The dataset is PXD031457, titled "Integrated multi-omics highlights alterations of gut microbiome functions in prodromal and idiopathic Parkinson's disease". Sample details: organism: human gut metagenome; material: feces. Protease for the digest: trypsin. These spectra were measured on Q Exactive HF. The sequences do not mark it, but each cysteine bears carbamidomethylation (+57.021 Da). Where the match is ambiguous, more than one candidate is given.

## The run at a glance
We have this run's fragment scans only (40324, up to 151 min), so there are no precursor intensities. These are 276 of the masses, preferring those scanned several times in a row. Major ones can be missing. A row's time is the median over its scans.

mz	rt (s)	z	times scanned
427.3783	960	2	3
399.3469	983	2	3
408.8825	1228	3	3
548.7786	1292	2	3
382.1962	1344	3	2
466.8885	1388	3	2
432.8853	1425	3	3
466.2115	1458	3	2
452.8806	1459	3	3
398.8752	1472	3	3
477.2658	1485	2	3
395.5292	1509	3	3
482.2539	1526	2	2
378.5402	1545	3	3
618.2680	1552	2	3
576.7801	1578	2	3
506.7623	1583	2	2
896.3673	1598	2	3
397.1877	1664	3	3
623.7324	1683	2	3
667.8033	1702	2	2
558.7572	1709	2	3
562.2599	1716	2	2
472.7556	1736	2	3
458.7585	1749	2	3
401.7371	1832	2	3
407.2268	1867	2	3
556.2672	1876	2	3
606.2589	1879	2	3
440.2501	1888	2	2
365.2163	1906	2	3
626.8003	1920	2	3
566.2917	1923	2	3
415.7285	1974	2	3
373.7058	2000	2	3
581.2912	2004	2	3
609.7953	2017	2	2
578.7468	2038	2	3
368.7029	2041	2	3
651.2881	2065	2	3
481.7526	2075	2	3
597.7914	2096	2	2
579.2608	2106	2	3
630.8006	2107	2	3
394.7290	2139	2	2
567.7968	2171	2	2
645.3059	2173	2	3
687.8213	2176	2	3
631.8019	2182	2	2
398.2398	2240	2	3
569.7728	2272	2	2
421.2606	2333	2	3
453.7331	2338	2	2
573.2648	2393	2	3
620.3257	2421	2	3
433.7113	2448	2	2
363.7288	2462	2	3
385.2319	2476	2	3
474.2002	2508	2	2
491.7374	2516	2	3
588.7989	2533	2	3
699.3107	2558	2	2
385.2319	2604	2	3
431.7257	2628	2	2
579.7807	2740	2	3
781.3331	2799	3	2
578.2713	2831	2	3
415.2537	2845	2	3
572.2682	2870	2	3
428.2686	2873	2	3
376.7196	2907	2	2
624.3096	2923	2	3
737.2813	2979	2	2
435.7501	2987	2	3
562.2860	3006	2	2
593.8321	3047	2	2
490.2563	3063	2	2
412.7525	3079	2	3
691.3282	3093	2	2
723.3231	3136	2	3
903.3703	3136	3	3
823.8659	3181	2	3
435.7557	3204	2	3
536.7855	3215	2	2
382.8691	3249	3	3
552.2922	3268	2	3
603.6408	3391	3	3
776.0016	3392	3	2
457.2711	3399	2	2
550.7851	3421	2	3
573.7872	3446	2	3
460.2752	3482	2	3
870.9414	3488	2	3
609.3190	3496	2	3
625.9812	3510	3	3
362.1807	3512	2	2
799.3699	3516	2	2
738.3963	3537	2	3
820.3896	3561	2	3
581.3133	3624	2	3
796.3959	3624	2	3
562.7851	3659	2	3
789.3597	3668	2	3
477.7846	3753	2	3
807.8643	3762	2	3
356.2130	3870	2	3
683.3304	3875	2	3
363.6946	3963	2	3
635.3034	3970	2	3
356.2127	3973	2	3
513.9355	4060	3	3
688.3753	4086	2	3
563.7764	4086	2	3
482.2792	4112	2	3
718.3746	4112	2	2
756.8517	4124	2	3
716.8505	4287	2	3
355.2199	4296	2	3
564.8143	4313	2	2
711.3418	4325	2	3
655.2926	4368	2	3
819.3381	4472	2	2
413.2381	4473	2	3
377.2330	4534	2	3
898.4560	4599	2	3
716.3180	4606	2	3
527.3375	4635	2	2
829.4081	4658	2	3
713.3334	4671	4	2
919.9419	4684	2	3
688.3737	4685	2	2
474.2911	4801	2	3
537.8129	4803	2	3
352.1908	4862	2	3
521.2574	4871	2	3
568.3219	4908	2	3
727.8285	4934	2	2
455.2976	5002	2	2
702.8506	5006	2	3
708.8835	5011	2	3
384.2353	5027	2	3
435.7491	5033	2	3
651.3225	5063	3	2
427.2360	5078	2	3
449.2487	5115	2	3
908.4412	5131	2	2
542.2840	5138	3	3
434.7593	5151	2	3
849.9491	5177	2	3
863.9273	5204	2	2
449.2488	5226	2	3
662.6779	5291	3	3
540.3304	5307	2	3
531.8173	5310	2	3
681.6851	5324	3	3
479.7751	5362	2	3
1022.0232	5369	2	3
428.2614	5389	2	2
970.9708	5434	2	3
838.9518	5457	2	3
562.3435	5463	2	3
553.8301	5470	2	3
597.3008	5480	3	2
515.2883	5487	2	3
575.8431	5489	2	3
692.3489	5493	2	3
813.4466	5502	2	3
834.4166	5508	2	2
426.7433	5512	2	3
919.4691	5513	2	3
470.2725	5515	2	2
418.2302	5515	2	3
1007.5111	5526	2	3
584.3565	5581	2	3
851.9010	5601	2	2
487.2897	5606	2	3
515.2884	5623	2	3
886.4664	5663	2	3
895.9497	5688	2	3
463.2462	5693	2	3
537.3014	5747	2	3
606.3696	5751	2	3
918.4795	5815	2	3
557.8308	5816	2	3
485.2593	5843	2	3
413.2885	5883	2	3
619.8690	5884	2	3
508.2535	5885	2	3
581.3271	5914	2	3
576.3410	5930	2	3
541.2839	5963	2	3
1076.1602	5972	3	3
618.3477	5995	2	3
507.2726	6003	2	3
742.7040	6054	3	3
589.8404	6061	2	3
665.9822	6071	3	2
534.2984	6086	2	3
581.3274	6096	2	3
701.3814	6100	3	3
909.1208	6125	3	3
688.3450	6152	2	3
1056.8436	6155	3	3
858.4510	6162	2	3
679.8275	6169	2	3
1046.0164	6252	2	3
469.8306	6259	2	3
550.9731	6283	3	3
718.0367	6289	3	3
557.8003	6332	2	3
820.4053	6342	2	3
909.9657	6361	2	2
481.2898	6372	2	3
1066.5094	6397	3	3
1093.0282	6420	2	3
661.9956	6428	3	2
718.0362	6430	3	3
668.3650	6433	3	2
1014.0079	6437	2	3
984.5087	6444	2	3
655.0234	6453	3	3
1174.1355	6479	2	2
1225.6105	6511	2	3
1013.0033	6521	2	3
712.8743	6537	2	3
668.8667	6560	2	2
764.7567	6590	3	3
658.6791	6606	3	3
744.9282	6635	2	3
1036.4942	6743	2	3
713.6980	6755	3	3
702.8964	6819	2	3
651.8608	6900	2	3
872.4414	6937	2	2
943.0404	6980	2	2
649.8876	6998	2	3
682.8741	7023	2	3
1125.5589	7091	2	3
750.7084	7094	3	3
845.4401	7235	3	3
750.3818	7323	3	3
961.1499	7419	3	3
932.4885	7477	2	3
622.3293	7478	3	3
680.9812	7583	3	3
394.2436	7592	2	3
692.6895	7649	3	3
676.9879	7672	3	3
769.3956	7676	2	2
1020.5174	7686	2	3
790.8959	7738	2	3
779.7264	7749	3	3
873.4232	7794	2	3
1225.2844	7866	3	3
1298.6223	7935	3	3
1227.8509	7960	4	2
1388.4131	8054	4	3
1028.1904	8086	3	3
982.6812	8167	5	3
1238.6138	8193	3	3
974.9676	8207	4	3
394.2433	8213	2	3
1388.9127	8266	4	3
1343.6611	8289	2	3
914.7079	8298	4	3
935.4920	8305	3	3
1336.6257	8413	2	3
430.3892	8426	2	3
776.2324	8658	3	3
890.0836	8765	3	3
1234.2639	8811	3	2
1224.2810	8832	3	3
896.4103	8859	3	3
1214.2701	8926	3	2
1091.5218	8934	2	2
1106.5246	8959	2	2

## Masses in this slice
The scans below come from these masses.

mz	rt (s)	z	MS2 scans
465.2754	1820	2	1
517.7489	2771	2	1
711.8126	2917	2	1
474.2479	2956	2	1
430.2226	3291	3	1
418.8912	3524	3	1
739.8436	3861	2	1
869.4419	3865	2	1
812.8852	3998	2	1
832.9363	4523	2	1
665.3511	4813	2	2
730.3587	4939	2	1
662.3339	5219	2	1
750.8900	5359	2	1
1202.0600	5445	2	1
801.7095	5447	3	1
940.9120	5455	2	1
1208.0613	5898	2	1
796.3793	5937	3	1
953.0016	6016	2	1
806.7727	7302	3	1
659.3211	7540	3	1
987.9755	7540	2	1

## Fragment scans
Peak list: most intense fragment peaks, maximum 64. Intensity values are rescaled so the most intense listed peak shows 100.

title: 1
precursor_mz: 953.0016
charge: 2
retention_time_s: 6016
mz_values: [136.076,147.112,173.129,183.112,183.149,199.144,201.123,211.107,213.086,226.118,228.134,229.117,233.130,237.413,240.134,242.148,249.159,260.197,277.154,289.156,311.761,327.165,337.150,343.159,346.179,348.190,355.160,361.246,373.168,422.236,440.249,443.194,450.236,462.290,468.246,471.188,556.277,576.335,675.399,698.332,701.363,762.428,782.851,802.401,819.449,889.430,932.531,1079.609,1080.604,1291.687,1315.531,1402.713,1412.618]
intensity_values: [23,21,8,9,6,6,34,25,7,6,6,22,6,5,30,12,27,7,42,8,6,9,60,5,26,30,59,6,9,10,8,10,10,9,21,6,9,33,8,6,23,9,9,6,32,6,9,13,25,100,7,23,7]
Interpretation: EVGSIQPDFLGSVNTTLK
P(correct): 0.99
Peak identities: 147.112 (y1); 201.123 (a2); 211.107 (b2-H2O); 213.086 (internal PD); 226.118 (internal QP); 229.117 (b2); 242.148 (internal IQ); 260.197 (y2); 355.160 (b4-H2O); 361.246 (y3); 373.168 (b4); 462.290 (y4); 468.246 (b5-H2O); 576.335 (y5); 675.399 (y6); 701.363 (y13-H2O²⁺); 762.428 (y7); 819.449 (y8); 932.531 (y9); 1079.609 (y10); 1291.687 (y12); 1402.713 (y13-NH3)

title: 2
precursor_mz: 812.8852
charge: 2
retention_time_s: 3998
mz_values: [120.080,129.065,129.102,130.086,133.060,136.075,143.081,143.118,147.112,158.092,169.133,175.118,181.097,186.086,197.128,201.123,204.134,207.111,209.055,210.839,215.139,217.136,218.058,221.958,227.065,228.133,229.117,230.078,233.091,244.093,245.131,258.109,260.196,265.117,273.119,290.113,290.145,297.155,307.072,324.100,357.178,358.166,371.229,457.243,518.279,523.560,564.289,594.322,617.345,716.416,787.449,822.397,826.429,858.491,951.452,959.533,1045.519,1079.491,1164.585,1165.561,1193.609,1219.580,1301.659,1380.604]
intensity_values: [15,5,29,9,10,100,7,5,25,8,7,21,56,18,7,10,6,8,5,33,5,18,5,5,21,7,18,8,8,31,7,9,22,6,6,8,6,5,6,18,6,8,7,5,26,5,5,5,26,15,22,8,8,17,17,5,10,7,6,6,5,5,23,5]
Interpretation: YCGGNNTAAVVEEIK
P(correct): 0.99
Peak identities: 129.102 (y1-H2O); 130.086 (y1-NH3); 136.075 (imm. Y); 147.112 (y1); 260.196 (y2); 324.100 (b2); 358.166 (internal NTAA); 371.229 (y3-H2O); 518.279 (y4); 594.322 (y11²⁺); 617.345 (y5); 716.416 (y6); 787.449 (y7); 858.491 (y8); 959.533 (y9); 1301.659 (y13)

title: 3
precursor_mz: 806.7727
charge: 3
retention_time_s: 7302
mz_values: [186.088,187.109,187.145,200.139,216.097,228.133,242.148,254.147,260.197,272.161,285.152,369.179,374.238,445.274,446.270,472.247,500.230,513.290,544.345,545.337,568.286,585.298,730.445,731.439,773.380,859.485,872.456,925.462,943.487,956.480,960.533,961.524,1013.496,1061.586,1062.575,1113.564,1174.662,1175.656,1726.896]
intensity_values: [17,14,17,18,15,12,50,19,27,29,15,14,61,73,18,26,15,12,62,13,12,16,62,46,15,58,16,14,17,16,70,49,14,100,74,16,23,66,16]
Interpretation: SALQNATSVASTLLTTESVVANIK
P(correct): 0.99
Peak identities: 186.088 (internal NA); 187.109 (internal SV); 200.139 (internal NI-CO); 228.133 (internal NI); 242.148 (internal LQ); 254.147 (b3-H2O); 260.197 (y2); 272.161 (b3); 285.152 (internal VAN); 374.238 (y3); 445.274 (y4); 446.270 (y4+i); 544.345 (y5); 585.298 (b6); 730.445 (y7); 731.439 (y7+i); 773.380 (b8); 859.485 (y8); 872.456 (b9); 925.462 (b10-H2O); 943.487 (b10); 960.533 (y9); 961.524 (y9+i); 1013.496 (b11-NH3); 1061.586 (y10); 1062.575 (y10+i); 1113.564 (b12-H2O); 1174.662 (y11)

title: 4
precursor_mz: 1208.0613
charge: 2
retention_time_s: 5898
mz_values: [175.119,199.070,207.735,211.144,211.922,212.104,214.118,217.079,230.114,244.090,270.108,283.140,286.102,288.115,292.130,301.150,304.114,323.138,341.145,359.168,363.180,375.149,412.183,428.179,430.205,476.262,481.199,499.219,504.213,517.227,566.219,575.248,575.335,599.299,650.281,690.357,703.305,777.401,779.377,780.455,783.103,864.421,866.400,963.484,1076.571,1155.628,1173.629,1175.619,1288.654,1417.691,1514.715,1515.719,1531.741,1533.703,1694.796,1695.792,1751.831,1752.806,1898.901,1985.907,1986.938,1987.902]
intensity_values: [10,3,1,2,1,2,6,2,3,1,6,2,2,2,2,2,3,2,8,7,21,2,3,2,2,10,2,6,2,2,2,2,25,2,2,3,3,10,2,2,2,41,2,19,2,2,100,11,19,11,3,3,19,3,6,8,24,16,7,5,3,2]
Interpretation: AAASESFGYNT[Formyl]DPIVSSDVIGMR
P(correct): 0.90
Peak identities: 175.119 (y1); 199.070 (internal SE-H2O); 211.144 (internal PI); 212.104 (internal AAS-H2O); 214.118 (b3); 217.079 (internal SE); 230.114 (internal AAS); 244.090 (internal NT[Formyl]); 270.108 (internal ASE-H2O); 283.140 (b4-H2O); 286.102 (internal SES-H2O); 288.115 (internal ASE); 292.130 (internal SFG); 301.150 (b4); 304.114 (internal SES); 363.180 (y3); 375.149 (internal ASES); 412.183 (b5-H2O); 476.262 (y4); 499.219 (b6-H2O); 517.227 (b6); 575.335 (y5); 599.299 (internal PIVSSD); 690.357 (y6); 703.305 (b8-H2O); 777.401 (y7); 864.421 (y8); 963.484 (y9); 1076.571 (y10); 1155.628 (y11-H2O); 1173.629 (y11); 1288.654 (y12); 1417.691 (y13); 1514.715 (y14-NH3); 1515.719 (y14-NH3+i); 1531.741 (y14); 1533.703 (b15-H2O); 1694.796 (y15); 1695.792 (y15+i); 1751.831 (y16); 1752.806 (y16+i); 1898.901 (y17); 1985.907 (y18); 1986.938 (y18+i)

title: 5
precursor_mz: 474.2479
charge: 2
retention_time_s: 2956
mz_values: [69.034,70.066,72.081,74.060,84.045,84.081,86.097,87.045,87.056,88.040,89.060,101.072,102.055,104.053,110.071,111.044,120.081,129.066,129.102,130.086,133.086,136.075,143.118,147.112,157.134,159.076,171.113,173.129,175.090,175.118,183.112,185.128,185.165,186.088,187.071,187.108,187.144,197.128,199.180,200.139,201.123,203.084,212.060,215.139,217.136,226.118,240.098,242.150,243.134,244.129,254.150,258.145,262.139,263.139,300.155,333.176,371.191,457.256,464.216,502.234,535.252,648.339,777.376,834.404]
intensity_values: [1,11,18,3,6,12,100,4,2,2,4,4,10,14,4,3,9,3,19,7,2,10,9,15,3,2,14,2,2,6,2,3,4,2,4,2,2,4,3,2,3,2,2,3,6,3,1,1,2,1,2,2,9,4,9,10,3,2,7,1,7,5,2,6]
Interpretation: LGELAMADK
P(correct): 0.50
Alternatives: LGEIAMADK 0.50
Peak identities (first sequence): 84.045 (imm. E-H2O); 84.081 (imm. K-NH3); 86.097 (imm. L/I); 88.040 (imm. D); 102.055 (imm. E); 104.053 (imm. M); 129.102 (y1-H2O); 130.086 (y1-NH3); 143.118 (a2); 147.112 (y1); 157.134 (internal LA-CO); 159.076 (internal GE-CO); 171.113 (b2); 175.090 (internal AM-CO); 185.128 (internal LA); 187.071 (internal GE); 203.084 (internal AM); 215.139 (internal EL-CO); 243.134 (internal EL); 244.129 (y2-H2O); 262.139 (y2); 300.155 (b3); 333.176 (y3); 371.191 (internal GELA); 464.216 (y4); 535.252 (y5); 648.339 (y6); 777.376 (y7); 834.404 (y8)

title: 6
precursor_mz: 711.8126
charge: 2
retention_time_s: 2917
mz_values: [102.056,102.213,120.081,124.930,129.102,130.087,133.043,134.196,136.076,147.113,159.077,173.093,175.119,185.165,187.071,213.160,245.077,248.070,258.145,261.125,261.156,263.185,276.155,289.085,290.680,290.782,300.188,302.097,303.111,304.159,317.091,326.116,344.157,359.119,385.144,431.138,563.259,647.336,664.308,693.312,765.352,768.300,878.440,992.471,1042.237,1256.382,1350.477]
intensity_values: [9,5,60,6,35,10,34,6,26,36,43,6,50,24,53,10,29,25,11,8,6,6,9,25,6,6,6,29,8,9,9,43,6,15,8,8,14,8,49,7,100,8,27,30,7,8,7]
Interpretation: DADENLTTCVER
P(correct): 0.99
Peak identities: 102.056 (imm. E); 133.043 (imm. C(cam)); 159.077 (a2); 175.119 (y1); 187.071 (b2); 245.077 (internal DE); 302.097 (b3); 304.159 (y2); 359.119 (internal DEN); 431.138 (b4); 563.259 (y4); 664.308 (y5); 765.352 (y6); 878.440 (y7); 992.471 (y8)

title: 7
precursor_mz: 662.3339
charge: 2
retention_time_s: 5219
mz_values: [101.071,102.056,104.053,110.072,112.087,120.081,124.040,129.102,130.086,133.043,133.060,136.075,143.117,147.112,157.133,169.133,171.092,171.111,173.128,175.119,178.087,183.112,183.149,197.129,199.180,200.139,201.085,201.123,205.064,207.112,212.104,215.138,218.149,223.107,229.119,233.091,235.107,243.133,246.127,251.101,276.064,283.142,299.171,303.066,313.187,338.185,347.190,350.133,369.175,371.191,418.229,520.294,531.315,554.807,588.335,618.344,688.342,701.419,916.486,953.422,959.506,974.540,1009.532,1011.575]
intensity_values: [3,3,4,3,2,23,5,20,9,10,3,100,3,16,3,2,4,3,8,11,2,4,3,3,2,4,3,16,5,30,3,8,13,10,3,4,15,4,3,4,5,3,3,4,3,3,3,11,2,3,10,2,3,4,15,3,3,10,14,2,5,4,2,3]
Interpretation: YADCLLGLAEAK
P(correct): 0.99
Peak identities: 102.056 (imm. E); 129.102 (y1-H2O); 130.086 (y1-NH3); 133.043 (imm. C(cam)); 136.075 (imm. Y); 143.117 (internal LG-CO); 147.112 (y1); 171.111 (internal LG); 200.139 (y2-H2O); 201.085 (internal AE); 201.123 (y2-NH3); 207.112 (a2); 218.149 (y2); 235.107 (b2); 276.064 (internal DC); 347.190 (y3); 350.133 (b3); 371.191 (internal GLAE); 418.229 (y4); 531.315 (y5); 588.335 (y6); 701.419 (y7); 974.540 (y9)

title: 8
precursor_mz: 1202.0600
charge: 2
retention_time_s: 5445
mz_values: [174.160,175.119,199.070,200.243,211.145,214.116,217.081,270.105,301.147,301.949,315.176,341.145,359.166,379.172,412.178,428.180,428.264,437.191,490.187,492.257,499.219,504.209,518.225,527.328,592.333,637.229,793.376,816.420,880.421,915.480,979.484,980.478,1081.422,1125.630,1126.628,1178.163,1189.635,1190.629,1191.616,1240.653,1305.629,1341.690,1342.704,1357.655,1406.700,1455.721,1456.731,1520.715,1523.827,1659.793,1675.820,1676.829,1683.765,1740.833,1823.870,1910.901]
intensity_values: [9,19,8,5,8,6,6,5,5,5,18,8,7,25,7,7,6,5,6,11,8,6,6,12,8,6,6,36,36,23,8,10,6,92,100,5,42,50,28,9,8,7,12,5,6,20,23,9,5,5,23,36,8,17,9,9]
Compared with scan 4, the neutral mass is about 12.00 Da lighter. The peaks in common include scan 4's b3, b4 and y1.
Interpretation: AAASESFGYNTDPIVSSDVIGM[Oxidation]R
P(correct): 0.90
Peak identities: 175.119 (y1); 214.116 (b3); 301.147 (b4); 315.176 (y3-CH4SO); 379.172 (y3); 412.178 (b5-H2O); 428.180 (internal NTDP); 428.264 (y4-CH4SO); 492.257 (y4); 499.219 (b6-H2O); 527.328 (y5-CH4SO); 793.376 (y7); 816.420 (y8-CH4SO); 880.421 (y8); 915.480 (y9-CH4SO); 979.484 (y9); 980.478 (y9+i); 1081.422 (b11-H2O); 1125.630 (y11-CH4SO); 1126.628 (y11-CH4SO+i); 1189.635 (y11); 1190.629 (y11+i); 1191.616 (y11+2i); 1240.653 (y12-CH4SO); 1341.690 (y13-CH4SO); 1455.721 (y14-CH4SO); 1456.731 (y14-CH4SO+i); 1675.820 (y16-CH4SO); 1676.829 (y16-CH4SO+i)

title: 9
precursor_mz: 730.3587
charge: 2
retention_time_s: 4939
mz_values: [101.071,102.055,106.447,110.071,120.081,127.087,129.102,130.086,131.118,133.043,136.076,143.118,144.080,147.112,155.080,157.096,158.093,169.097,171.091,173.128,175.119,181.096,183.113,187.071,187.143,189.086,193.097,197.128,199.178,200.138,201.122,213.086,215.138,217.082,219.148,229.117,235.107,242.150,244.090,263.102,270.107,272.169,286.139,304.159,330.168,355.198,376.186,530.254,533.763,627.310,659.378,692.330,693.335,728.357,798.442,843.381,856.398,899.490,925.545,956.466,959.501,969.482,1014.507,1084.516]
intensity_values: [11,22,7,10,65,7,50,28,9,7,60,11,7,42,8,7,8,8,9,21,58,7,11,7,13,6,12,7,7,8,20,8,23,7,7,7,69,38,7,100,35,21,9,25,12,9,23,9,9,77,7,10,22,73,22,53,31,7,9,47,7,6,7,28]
Interpretation: DFLQLDTPPEER
P(correct): 0.99
Peak identities: 101.071 (imm. Q); 102.055 (imm. E); 120.081 (imm. F); 158.093 (y1-NH3); 175.119 (y1); 189.086 (internal DT-CO); 201.122 (internal LD-CO); 217.082 (internal DT); 229.117 (internal LD); 235.107 (a2); 242.150 (internal LQ); 263.102 (b2); 304.159 (y2); 330.168 (internal LDT); 376.186 (b3); 530.254 (y4); 533.763 (y9-H2O²⁺); 627.310 (y5); 728.357 (y6); 843.381 (y7); 956.466 (y8); 1084.516 (y9)

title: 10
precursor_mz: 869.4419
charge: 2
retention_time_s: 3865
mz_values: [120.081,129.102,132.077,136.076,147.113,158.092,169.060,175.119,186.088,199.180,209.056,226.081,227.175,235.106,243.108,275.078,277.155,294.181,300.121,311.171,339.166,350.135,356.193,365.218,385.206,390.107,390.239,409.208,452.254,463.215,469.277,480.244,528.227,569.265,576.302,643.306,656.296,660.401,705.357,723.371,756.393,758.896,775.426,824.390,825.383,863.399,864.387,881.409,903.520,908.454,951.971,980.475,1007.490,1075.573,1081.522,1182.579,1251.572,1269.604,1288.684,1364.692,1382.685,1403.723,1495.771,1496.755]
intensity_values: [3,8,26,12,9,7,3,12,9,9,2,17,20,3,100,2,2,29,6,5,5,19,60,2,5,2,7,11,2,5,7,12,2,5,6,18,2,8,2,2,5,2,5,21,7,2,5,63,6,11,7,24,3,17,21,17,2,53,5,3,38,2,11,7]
Interpretation: NQIISTTVGPASGYSSR
P(correct): 0.99
Peak identities: 136.076 (imm. Y); 158.092 (y1-NH3); 175.119 (y1); 199.180 (internal II-CO); 226.081 (b2-NH3); 227.175 (internal II); 243.108 (b2); 339.166 (b3-NH3); 356.193 (b3); 452.254 (b4-NH3); 469.277 (b4); 569.265 (y5); 656.296 (y6); 824.390 (y8); 825.383 (y8+i); 863.399 (y9-H2O); 864.387 (y9-NH3); 881.409 (y9); 980.475 (y10); 1081.522 (y11); 1182.579 (y12); 1269.604 (y13); 1364.692 (y14-H2O); 1382.685 (y14); 1495.771 (y15); 1496.755 (y15+i)

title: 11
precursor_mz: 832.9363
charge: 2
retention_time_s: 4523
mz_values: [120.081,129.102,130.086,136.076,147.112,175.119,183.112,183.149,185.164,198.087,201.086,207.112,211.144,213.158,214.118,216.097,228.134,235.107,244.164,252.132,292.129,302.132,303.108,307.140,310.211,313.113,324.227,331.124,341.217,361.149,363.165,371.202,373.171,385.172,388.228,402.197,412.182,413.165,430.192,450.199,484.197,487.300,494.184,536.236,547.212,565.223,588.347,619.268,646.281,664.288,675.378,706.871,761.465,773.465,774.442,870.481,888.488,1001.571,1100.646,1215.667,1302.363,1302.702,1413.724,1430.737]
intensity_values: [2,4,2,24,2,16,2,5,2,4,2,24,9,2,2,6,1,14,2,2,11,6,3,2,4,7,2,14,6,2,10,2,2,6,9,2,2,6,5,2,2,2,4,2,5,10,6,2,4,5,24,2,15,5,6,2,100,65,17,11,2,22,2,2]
Interpretation: AYQSDVLGGVSTVNVR
P(correct): 0.99
Peak identities: 136.076 (imm. Y); 175.119 (y1); 185.164 (internal VL-CO); 198.087 (internal QS-H2O); 207.112 (a2); 213.158 (internal VL); 214.118 (internal VN); 216.097 (internal QS); 228.134 (internal LGG); 235.107 (b2); 292.129 (internal YQ); 302.132 (internal SDV); 313.113 (internal QSD-H2O); 331.124 (internal QSD); 363.165 (b3); 371.202 (y3-NH3); 388.228 (y3); 402.197 (internal STVN); 430.192 (internal QSDV); 450.199 (b4); 487.300 (y4); 494.184 (internal YQSD); 547.212 (b5-H2O); 565.223 (b5); 588.347 (y5); 646.281 (b6-H2O); 664.288 (b6); 675.378 (y6); 706.871 (y14-H2O²⁺); 774.442 (y7); 870.481 (y9-H2O); 888.488 (y9); 1001.571 (y10); 1100.646 (y11); 1215.667 (y12); 1302.702 (y13); 1413.724 (y14-NH3); 1430.737 (y14)

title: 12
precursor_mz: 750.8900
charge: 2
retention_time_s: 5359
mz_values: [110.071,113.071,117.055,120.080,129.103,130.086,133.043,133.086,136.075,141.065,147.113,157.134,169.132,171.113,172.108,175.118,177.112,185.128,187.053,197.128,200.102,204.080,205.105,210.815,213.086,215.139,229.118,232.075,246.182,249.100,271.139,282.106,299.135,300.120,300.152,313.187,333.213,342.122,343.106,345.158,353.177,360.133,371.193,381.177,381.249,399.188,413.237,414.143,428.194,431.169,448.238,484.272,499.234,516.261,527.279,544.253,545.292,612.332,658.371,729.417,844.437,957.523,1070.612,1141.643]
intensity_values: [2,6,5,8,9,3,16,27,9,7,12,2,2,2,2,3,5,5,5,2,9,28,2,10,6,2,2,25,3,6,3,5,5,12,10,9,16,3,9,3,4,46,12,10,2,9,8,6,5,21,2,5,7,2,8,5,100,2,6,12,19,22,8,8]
Interpretation: CAQALIDAIPDSVK
P(correct): 0.99
Peak identities: 129.103 (y1-H2O); 130.086 (y1-NH3); 133.043 (a1); 147.113 (y1); 157.134 (internal AL-CO); 172.108 (internal AQ-CO); 185.128 (internal AL); 200.102 (internal AQ); 204.080 (a2); 213.086 (internal PD); 229.118 (internal ID); 232.075 (b2); 246.182 (y2); 271.139 (internal AQA); 282.106 (internal PDS-H2O); 300.120 (internal PDS); 300.152 (internal IDA); 313.187 (internal QAL); 333.213 (y3); 342.122 (b3-H2O); 343.106 (b3-NH3); 360.133 (b3); 399.188 (internal PDSV); 413.237 (internal ALID); 414.143 (b4-NH3); 431.169 (b4); 448.238 (y4); 516.261 (a5); 527.279 (y5-H2O); 544.253 (b5); 545.292 (y5); 658.371 (y6); 729.417 (y7); 844.437 (y8); 957.523 (y9); 1070.612 (y10); 1141.643 (y11)

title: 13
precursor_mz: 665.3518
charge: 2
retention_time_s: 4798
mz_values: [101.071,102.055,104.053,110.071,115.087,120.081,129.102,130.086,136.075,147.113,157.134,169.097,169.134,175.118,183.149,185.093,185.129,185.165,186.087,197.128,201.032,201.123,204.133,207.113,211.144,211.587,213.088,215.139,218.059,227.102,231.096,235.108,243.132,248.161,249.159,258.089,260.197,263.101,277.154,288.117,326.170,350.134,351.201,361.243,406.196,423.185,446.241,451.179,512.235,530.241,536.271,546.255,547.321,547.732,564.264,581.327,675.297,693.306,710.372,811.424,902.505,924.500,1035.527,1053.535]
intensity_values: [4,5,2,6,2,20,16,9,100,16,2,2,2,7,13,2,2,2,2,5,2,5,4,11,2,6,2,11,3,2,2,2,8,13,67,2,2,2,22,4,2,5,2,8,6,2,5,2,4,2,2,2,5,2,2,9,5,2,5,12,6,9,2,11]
Interpretation: YLELTEGYITK
P(correct): 0.99
Peak identities: 102.055 (imm. E); 129.102 (y1-H2O); 130.086 (y1-NH3); 136.075 (imm. Y); 147.113 (y1); 197.128 (internal LT-H2O); 213.088 (internal TE-H2O); 215.139 (internal LT); 231.096 (internal TE); 243.132 (internal LE); 248.161 (y2); 249.159 (a2); 277.154 (b2); 288.117 (internal TEG); 350.134 (internal EGY); 361.243 (y3); 406.196 (b3); 451.179 (internal TEGY); 581.327 (y5); 710.372 (y6); 811.424 (y7); 924.500 (y8); 1035.527 (y9-H2O); 1053.535 (y9)

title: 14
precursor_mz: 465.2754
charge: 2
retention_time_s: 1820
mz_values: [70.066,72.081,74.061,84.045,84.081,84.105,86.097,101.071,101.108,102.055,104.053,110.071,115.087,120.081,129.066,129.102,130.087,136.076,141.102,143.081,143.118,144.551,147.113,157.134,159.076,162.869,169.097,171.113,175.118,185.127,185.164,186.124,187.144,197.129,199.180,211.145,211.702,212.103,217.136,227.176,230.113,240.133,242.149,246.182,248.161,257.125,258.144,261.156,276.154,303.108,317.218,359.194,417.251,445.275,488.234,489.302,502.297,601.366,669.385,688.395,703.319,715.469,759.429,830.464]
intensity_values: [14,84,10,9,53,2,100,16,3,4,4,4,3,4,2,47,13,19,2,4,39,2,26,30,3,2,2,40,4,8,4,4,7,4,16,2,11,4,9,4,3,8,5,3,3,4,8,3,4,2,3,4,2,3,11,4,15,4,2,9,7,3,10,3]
Interpretation: VAASVGQAVK
P(correct): 0.99
Peak identities: 72.081 (imm. V); 84.045 (imm. Q-NH3); 84.081 (imm. K-NH3); 101.071 (imm. Q); 101.108 (imm. K); 129.102 (y1-H2O); 130.087 (y1-NH3); 143.118 (a2); 147.113 (y1); 171.113 (b2); 212.103 (internal AAS-H2O); 230.113 (internal AAS); 240.133 (internal ASV-H2O); 242.149 (b3); 246.182 (y2); 257.125 (internal GQA); 258.144 (internal ASV); 317.218 (y3); 445.275 (y4); 502.297 (y5); 601.366 (y6); 688.395 (y7); 759.429 (y8); 830.464 (y9)

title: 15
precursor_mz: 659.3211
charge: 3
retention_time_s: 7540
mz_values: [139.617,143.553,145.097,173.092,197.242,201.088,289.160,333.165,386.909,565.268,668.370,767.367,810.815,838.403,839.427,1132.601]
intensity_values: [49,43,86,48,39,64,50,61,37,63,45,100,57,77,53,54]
Interpretation: TAEAILDEFFATTFEGGR at M+1
P(correct): 0.90
Peak identities: 145.097 (a2); 173.092 (b2); 201.088 (internal AE); 289.160 (y3); 565.268 (y5); 767.367 (y7); 838.403 (y8)

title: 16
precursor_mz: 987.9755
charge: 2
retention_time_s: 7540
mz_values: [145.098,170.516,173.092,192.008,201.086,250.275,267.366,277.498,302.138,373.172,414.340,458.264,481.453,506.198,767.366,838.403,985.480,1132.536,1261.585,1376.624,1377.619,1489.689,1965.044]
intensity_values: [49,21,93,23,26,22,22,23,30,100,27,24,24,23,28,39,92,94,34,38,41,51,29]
Interpretation: TAEAILDEFFATTFEGGR
P(correct): 0.99
Peak identities: 145.098 (a2); 173.092 (b2); 201.086 (internal AE); 302.138 (b3); 373.172 (b4); 767.366 (y7); 838.403 (y8); 985.480 (y9); 1132.536 (y10); 1261.585 (y11); 1376.624 (y12); 1377.619 (y12+i); 1489.689 (y13)

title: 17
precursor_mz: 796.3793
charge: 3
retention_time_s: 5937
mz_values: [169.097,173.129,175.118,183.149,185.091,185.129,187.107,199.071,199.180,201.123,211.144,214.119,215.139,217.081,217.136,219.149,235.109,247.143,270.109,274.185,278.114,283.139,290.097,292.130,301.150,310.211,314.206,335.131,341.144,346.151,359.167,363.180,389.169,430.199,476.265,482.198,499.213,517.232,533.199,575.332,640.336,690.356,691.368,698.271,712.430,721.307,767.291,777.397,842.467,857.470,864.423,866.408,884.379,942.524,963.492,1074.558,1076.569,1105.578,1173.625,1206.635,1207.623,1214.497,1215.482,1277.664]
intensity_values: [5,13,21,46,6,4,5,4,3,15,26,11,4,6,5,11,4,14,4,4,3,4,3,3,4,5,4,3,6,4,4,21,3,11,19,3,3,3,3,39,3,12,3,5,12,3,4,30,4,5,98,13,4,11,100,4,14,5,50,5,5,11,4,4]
Against scan 8, the neutral mass is about 15.99 Da lighter. Recurring here: scan 8's b3, b4 and y1. Shifted by that mass: that scan's y3 to 363.180, y4 to 476.265, y7 to 777.397, y8 to 864.423, y9 to 963.492.
Interpretation: AAASESFGYNTDPIVSSDVIGMR
P(correct): 0.99
Peak identities: 169.097 (internal VS-H2O); 175.118 (y1); 183.149 (internal PI-CO); 187.107 (internal VS); 199.071 (internal SE-H2O); 211.144 (internal PI); 214.119 (b3); 217.081 (internal SE); 235.109 (internal SF); 278.114 (internal YN); 283.139 (b4-H2O); 290.097 (internal SSD); 292.130 (internal SFG); 301.150 (b4); 310.211 (internal PIV); 335.131 (internal GYN); 346.151 (y3-NH3); 363.180 (y3); 389.169 (internal VSSD); 430.199 (b5); 476.265 (y4); 482.198 (internal FGYN); 499.213 (b6-H2O); 517.232 (b6); 575.332 (y5); 690.356 (y6); 691.368 (y6+i); 721.307 (b8); 777.397 (y7); 864.423 (y8); 884.379 (b9); 963.492 (y9); 1076.569 (y10); 1173.625 (y11); 1214.497 (b12); 1215.482 (b12+i)

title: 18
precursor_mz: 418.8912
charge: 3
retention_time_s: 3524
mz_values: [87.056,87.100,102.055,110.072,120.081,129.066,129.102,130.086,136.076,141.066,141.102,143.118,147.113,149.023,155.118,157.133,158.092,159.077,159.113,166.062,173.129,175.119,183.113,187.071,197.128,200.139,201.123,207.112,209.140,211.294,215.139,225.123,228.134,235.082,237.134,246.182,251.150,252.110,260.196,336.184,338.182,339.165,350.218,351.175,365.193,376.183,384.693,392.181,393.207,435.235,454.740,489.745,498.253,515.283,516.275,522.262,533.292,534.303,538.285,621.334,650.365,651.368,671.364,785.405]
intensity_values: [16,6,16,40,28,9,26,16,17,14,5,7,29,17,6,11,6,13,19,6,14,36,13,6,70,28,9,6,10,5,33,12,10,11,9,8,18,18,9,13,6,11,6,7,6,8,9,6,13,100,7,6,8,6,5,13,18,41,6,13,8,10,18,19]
Interpretation: ELNINHVPYR
P(correct): 0.99
Peak identities: 87.056 (imm. N); 102.055 (a1); 110.072 (imm. H); 136.076 (imm. Y); 158.092 (y1-NH3); 175.119 (y1); 197.128 (internal VP); 200.139 (internal LN-CO); 209.140 (internal HV-CO); 215.139 (a2); 225.123 (b2-H2O); 228.134 (internal LN); 237.134 (internal HV); 252.110 (internal NH); 336.184 (y5²⁺); 338.182 (y2); 339.165 (b3-H2O); 351.175 (internal NHV); 365.193 (internal INH); 384.693 (y6-NH3²⁺); 393.207 (y6²⁺); 435.235 (y3); 498.253 (y8-NH3²⁺); 534.303 (y4); 671.364 (y5); 785.405 (y6)

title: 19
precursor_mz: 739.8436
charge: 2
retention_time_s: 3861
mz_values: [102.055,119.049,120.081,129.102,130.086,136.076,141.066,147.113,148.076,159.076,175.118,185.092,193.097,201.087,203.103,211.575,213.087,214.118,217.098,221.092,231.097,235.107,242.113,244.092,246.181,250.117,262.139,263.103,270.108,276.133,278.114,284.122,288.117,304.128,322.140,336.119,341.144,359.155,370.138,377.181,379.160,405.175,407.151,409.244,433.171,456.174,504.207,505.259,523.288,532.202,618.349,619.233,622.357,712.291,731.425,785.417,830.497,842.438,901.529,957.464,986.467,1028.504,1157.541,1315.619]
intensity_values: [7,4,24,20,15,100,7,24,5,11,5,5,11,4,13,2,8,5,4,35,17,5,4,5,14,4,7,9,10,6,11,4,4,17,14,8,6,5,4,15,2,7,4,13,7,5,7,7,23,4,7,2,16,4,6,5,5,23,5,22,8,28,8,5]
Interpretation: YGTEADGYVNYVK
P(correct): 0.99
Peak identities: 102.055 (imm. E); 129.102 (y1-H2O); 130.086 (y1-NH3); 136.076 (imm. Y); 141.066 (internal GT-H2O); 147.113 (y1); 159.076 (internal GT); 193.097 (a2); 201.087 (internal EA); 203.103 (internal TE-CO); 213.087 (internal TE-H2O); 214.118 (internal VN); 221.092 (b2); 231.097 (internal TE); 244.092 (internal ADG); 246.181 (y2); 250.117 (internal NY-CO); 270.108 (internal GTE-H2O); 278.114 (internal NY); 288.117 (internal GTE); 304.128 (b3-H2O); 322.140 (b3); 336.119 (internal DGY); 359.155 (internal GTEA); 377.181 (internal YVN); 407.151 (internal ADGY); 409.244 (y3); 433.171 (b4-H2O); 504.207 (b5-H2O); 523.288 (y4); 619.233 (b6-H2O); 622.357 (y5); 785.417 (y6); 842.438 (y7); 957.464 (y8); 1028.504 (y9); 1157.541 (y10); 1315.619 (y12)
Probable second peptide in the scan: FDENAAVIIKDDK, charge 2, m/z 739.38; its peaks: 262.139 (y2); 263.103 (b2); 505.259 (y4); 618.349 (y5); 731.425 (y6); 830.497 (y7); 901.529 (y8)

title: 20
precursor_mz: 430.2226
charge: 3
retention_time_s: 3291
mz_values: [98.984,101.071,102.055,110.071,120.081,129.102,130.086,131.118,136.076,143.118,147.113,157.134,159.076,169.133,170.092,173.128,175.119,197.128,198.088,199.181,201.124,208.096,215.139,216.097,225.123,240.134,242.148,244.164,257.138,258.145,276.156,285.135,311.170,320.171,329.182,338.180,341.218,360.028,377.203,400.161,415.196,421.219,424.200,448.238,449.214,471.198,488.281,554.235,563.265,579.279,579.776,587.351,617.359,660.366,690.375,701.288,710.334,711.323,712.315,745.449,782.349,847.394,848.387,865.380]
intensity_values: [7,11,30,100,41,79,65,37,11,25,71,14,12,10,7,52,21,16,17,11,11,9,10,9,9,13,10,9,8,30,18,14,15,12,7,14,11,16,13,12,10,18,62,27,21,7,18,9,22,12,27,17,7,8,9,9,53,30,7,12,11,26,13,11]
Interpretation: IQSIHFDATEK
P(correct): 0.99
Peak identities: 101.071 (imm. Q); 102.055 (imm. E); 110.071 (imm. H); 120.081 (imm. F); 129.102 (y1-H2O); 130.086 (y1-NH3); 147.113 (y1); 173.128 (internal SI-CO); 198.088 (internal QS-H2O); 201.124 (internal SI); 216.097 (internal QS); 225.123 (b2-NH3); 242.148 (b2); 257.138 (internal HF-CO); 258.145 (y2-H2O); 276.156 (y2); 285.135 (internal HF); 311.170 (b3-H2O); 320.171 (internal SIH-H2O); 329.182 (b3); 338.180 (internal SIH); 377.203 (y3); 400.161 (internal HFD); 415.196 (y7-H2O²⁺); 424.200 (y7²⁺); 448.238 (y4); 471.198 (internal HFDA); 563.265 (y5); 579.279 (y10-H2O²⁺); 579.776 (y10-NH3²⁺); 710.334 (y6); 847.394 (y7); 848.387 (y7+i)

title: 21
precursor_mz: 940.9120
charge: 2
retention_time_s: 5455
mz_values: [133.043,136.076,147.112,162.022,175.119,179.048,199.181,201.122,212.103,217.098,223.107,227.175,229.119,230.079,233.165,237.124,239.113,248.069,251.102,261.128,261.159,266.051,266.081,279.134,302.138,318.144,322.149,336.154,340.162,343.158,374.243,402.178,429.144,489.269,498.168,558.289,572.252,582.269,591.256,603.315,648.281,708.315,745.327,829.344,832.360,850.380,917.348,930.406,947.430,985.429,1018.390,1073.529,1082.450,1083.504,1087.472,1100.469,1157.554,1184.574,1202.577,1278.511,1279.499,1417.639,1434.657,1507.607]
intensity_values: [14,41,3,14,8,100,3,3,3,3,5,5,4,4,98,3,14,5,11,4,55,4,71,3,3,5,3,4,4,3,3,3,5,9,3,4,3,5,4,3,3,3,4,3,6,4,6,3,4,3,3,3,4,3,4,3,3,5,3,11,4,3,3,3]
Interpretation: FLLDNPYTHTYSYSC
P(correct): 0.99
Peak identities: 133.043 (imm. C(cam)); 136.076 (imm. Y); 179.048 (y1); 199.181 (internal LL-CO); 201.122 (internal LD-CO); 212.103 (internal NP); 223.107 (internal YS-CO); 227.175 (internal LL); 229.119 (internal LD); 230.079 (internal DN); 233.165 (a2); 239.113 (internal TH); 248.069 (y2-H2O); 251.102 (internal YS); 261.128 (internal PY); 261.159 (b2); 266.081 (y2); 322.149 (internal THT-H2O); 340.162 (internal THT); 343.158 (internal LDN); 374.243 (b3); 402.178 (internal YTH); 429.144 (y3); 489.269 (b4); 498.168 (y4-H2O); 603.315 (b5); 917.348 (y7); 1018.390 (y8); 1184.574 (b10-H2O); 1202.577 (b10); 1278.511 (y10); 1279.499 (y10+i); 1434.657 (b12-H2O)

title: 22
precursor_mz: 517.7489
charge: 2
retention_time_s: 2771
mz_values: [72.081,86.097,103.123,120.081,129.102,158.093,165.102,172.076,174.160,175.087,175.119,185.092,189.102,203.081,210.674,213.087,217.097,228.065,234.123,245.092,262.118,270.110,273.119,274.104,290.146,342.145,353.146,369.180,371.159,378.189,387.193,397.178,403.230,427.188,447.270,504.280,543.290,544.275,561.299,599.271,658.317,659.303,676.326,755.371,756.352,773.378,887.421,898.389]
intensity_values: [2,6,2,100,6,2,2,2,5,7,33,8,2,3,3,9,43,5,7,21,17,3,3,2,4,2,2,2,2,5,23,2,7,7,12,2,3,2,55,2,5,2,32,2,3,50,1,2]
Interpretation: FNPDGTLDR
P(correct): 0.99
Peak identities: 86.097 (imm. L/I); 120.081 (imm. F); 158.093 (y1-NH3); 175.119 (y1); 185.092 (internal PD-CO); 213.087 (internal PD); 234.123 (a2); 245.092 (b2-NH3); 262.118 (b2); 270.110 (internal PDG); 273.119 (y2-NH3); 274.104 (internal DGT); 290.146 (y2); 342.145 (b3-NH3); 371.159 (internal PDGT); 378.189 (y7-H2O²⁺); 387.193 (y7²⁺); 403.230 (y3); 504.280 (y4); 543.290 (y5-H2O); 544.275 (y5-NH3); 561.299 (y5); 599.271 (internal PDGTLD); 658.317 (y6-H2O); 659.303 (y6-NH3); 676.326 (y6); 755.371 (y7-H2O); 756.352 (y7-NH3); 773.378 (y7); 887.421 (y8)

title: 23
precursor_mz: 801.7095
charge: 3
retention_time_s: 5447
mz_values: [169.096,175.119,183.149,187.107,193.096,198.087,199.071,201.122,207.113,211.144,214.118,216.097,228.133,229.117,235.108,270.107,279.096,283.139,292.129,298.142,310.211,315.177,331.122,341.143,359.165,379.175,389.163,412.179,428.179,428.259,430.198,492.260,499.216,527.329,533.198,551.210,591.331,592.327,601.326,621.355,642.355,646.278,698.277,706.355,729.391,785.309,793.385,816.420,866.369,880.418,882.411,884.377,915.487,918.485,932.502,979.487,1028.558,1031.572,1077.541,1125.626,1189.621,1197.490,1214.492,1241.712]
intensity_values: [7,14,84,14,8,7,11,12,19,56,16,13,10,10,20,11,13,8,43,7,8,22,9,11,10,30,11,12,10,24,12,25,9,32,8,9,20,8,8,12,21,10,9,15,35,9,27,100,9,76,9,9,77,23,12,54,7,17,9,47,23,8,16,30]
The same neutral mass as scan 8, in a different charge state and at about the same time. Recurring here: scan 8's b3, y1, y3, y4, y7, y8, y9 and y11.
Interpretation: AAASESFGYNTDPIVSSDVIGM[Oxidation]R
P(correct): 0.99
Peak identities: 175.119 (y1); 214.118 (b3); 283.139 (b4-H2O); 292.129 (internal SFG); 310.211 (internal PIV); 315.177 (y3-CH4SO); 331.122 (internal NTD); 379.175 (y3); 389.163 (internal VSSD); 412.179 (b5-H2O); 428.179 (internal NTDP); 428.259 (y4-CH4SO); 492.260 (y4); 499.216 (b6-H2O); 527.329 (y5-CH4SO); 591.331 (y5); 592.327 (y5+i); 642.355 (y6-CH4SO); 646.278 (b7-H2O); 706.355 (y6); 729.391 (y7-CH4SO); 793.385 (y7); 816.420 (y8-CH4SO); 866.369 (b9-H2O); 880.418 (y8); 884.377 (b9); 915.487 (y9-CH4SO); 979.487 (y9); 1028.558 (y10-CH4SO); 1125.626 (y11-CH4SO); 1189.621 (y11); 1214.492 (b12)

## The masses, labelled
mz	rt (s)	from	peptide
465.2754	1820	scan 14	VAASVGQAVK
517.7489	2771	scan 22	FNPDGTLDR
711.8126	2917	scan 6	DADENLTTCVER
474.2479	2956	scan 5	LGELAMADK (I or L uncertain)
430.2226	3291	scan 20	IQSIHFDATEK
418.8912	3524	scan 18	ELNINHVPYR
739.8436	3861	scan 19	YGTEADGYVNYVK
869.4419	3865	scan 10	NQIISTTVGPASGYSSR
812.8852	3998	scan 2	YCGGNNTAAVVEEIK
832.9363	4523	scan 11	AYQSDVLGGVSTVNVR
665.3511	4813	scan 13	YLELTEGYITK
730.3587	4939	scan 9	DFLQLDTPPEER
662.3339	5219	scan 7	YADCLLGLAEAK
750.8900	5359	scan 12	CAQALIDAIPDSVK
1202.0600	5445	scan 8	AAASESFGYNTDPIVSSDVIGM[Oxidation]R
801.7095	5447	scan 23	AAASESFGYNTDPIVSSDVIGM[Oxidation]R
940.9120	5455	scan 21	FLLDNPYTHTYSYSC
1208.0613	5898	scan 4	AAASESFGYNT[Formyl]DPIVSSDVIGMR
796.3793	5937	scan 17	AAASESFGYNTDPIVSSDVIGMR
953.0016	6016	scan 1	EVGSIQPDFLGSVNTTLK
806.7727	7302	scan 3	SALQNATSVASTLLTTESVVANIK
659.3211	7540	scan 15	TAEAILDEFFATTFEGGR at M+1
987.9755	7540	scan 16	TAEAILDEFFATTFEGGR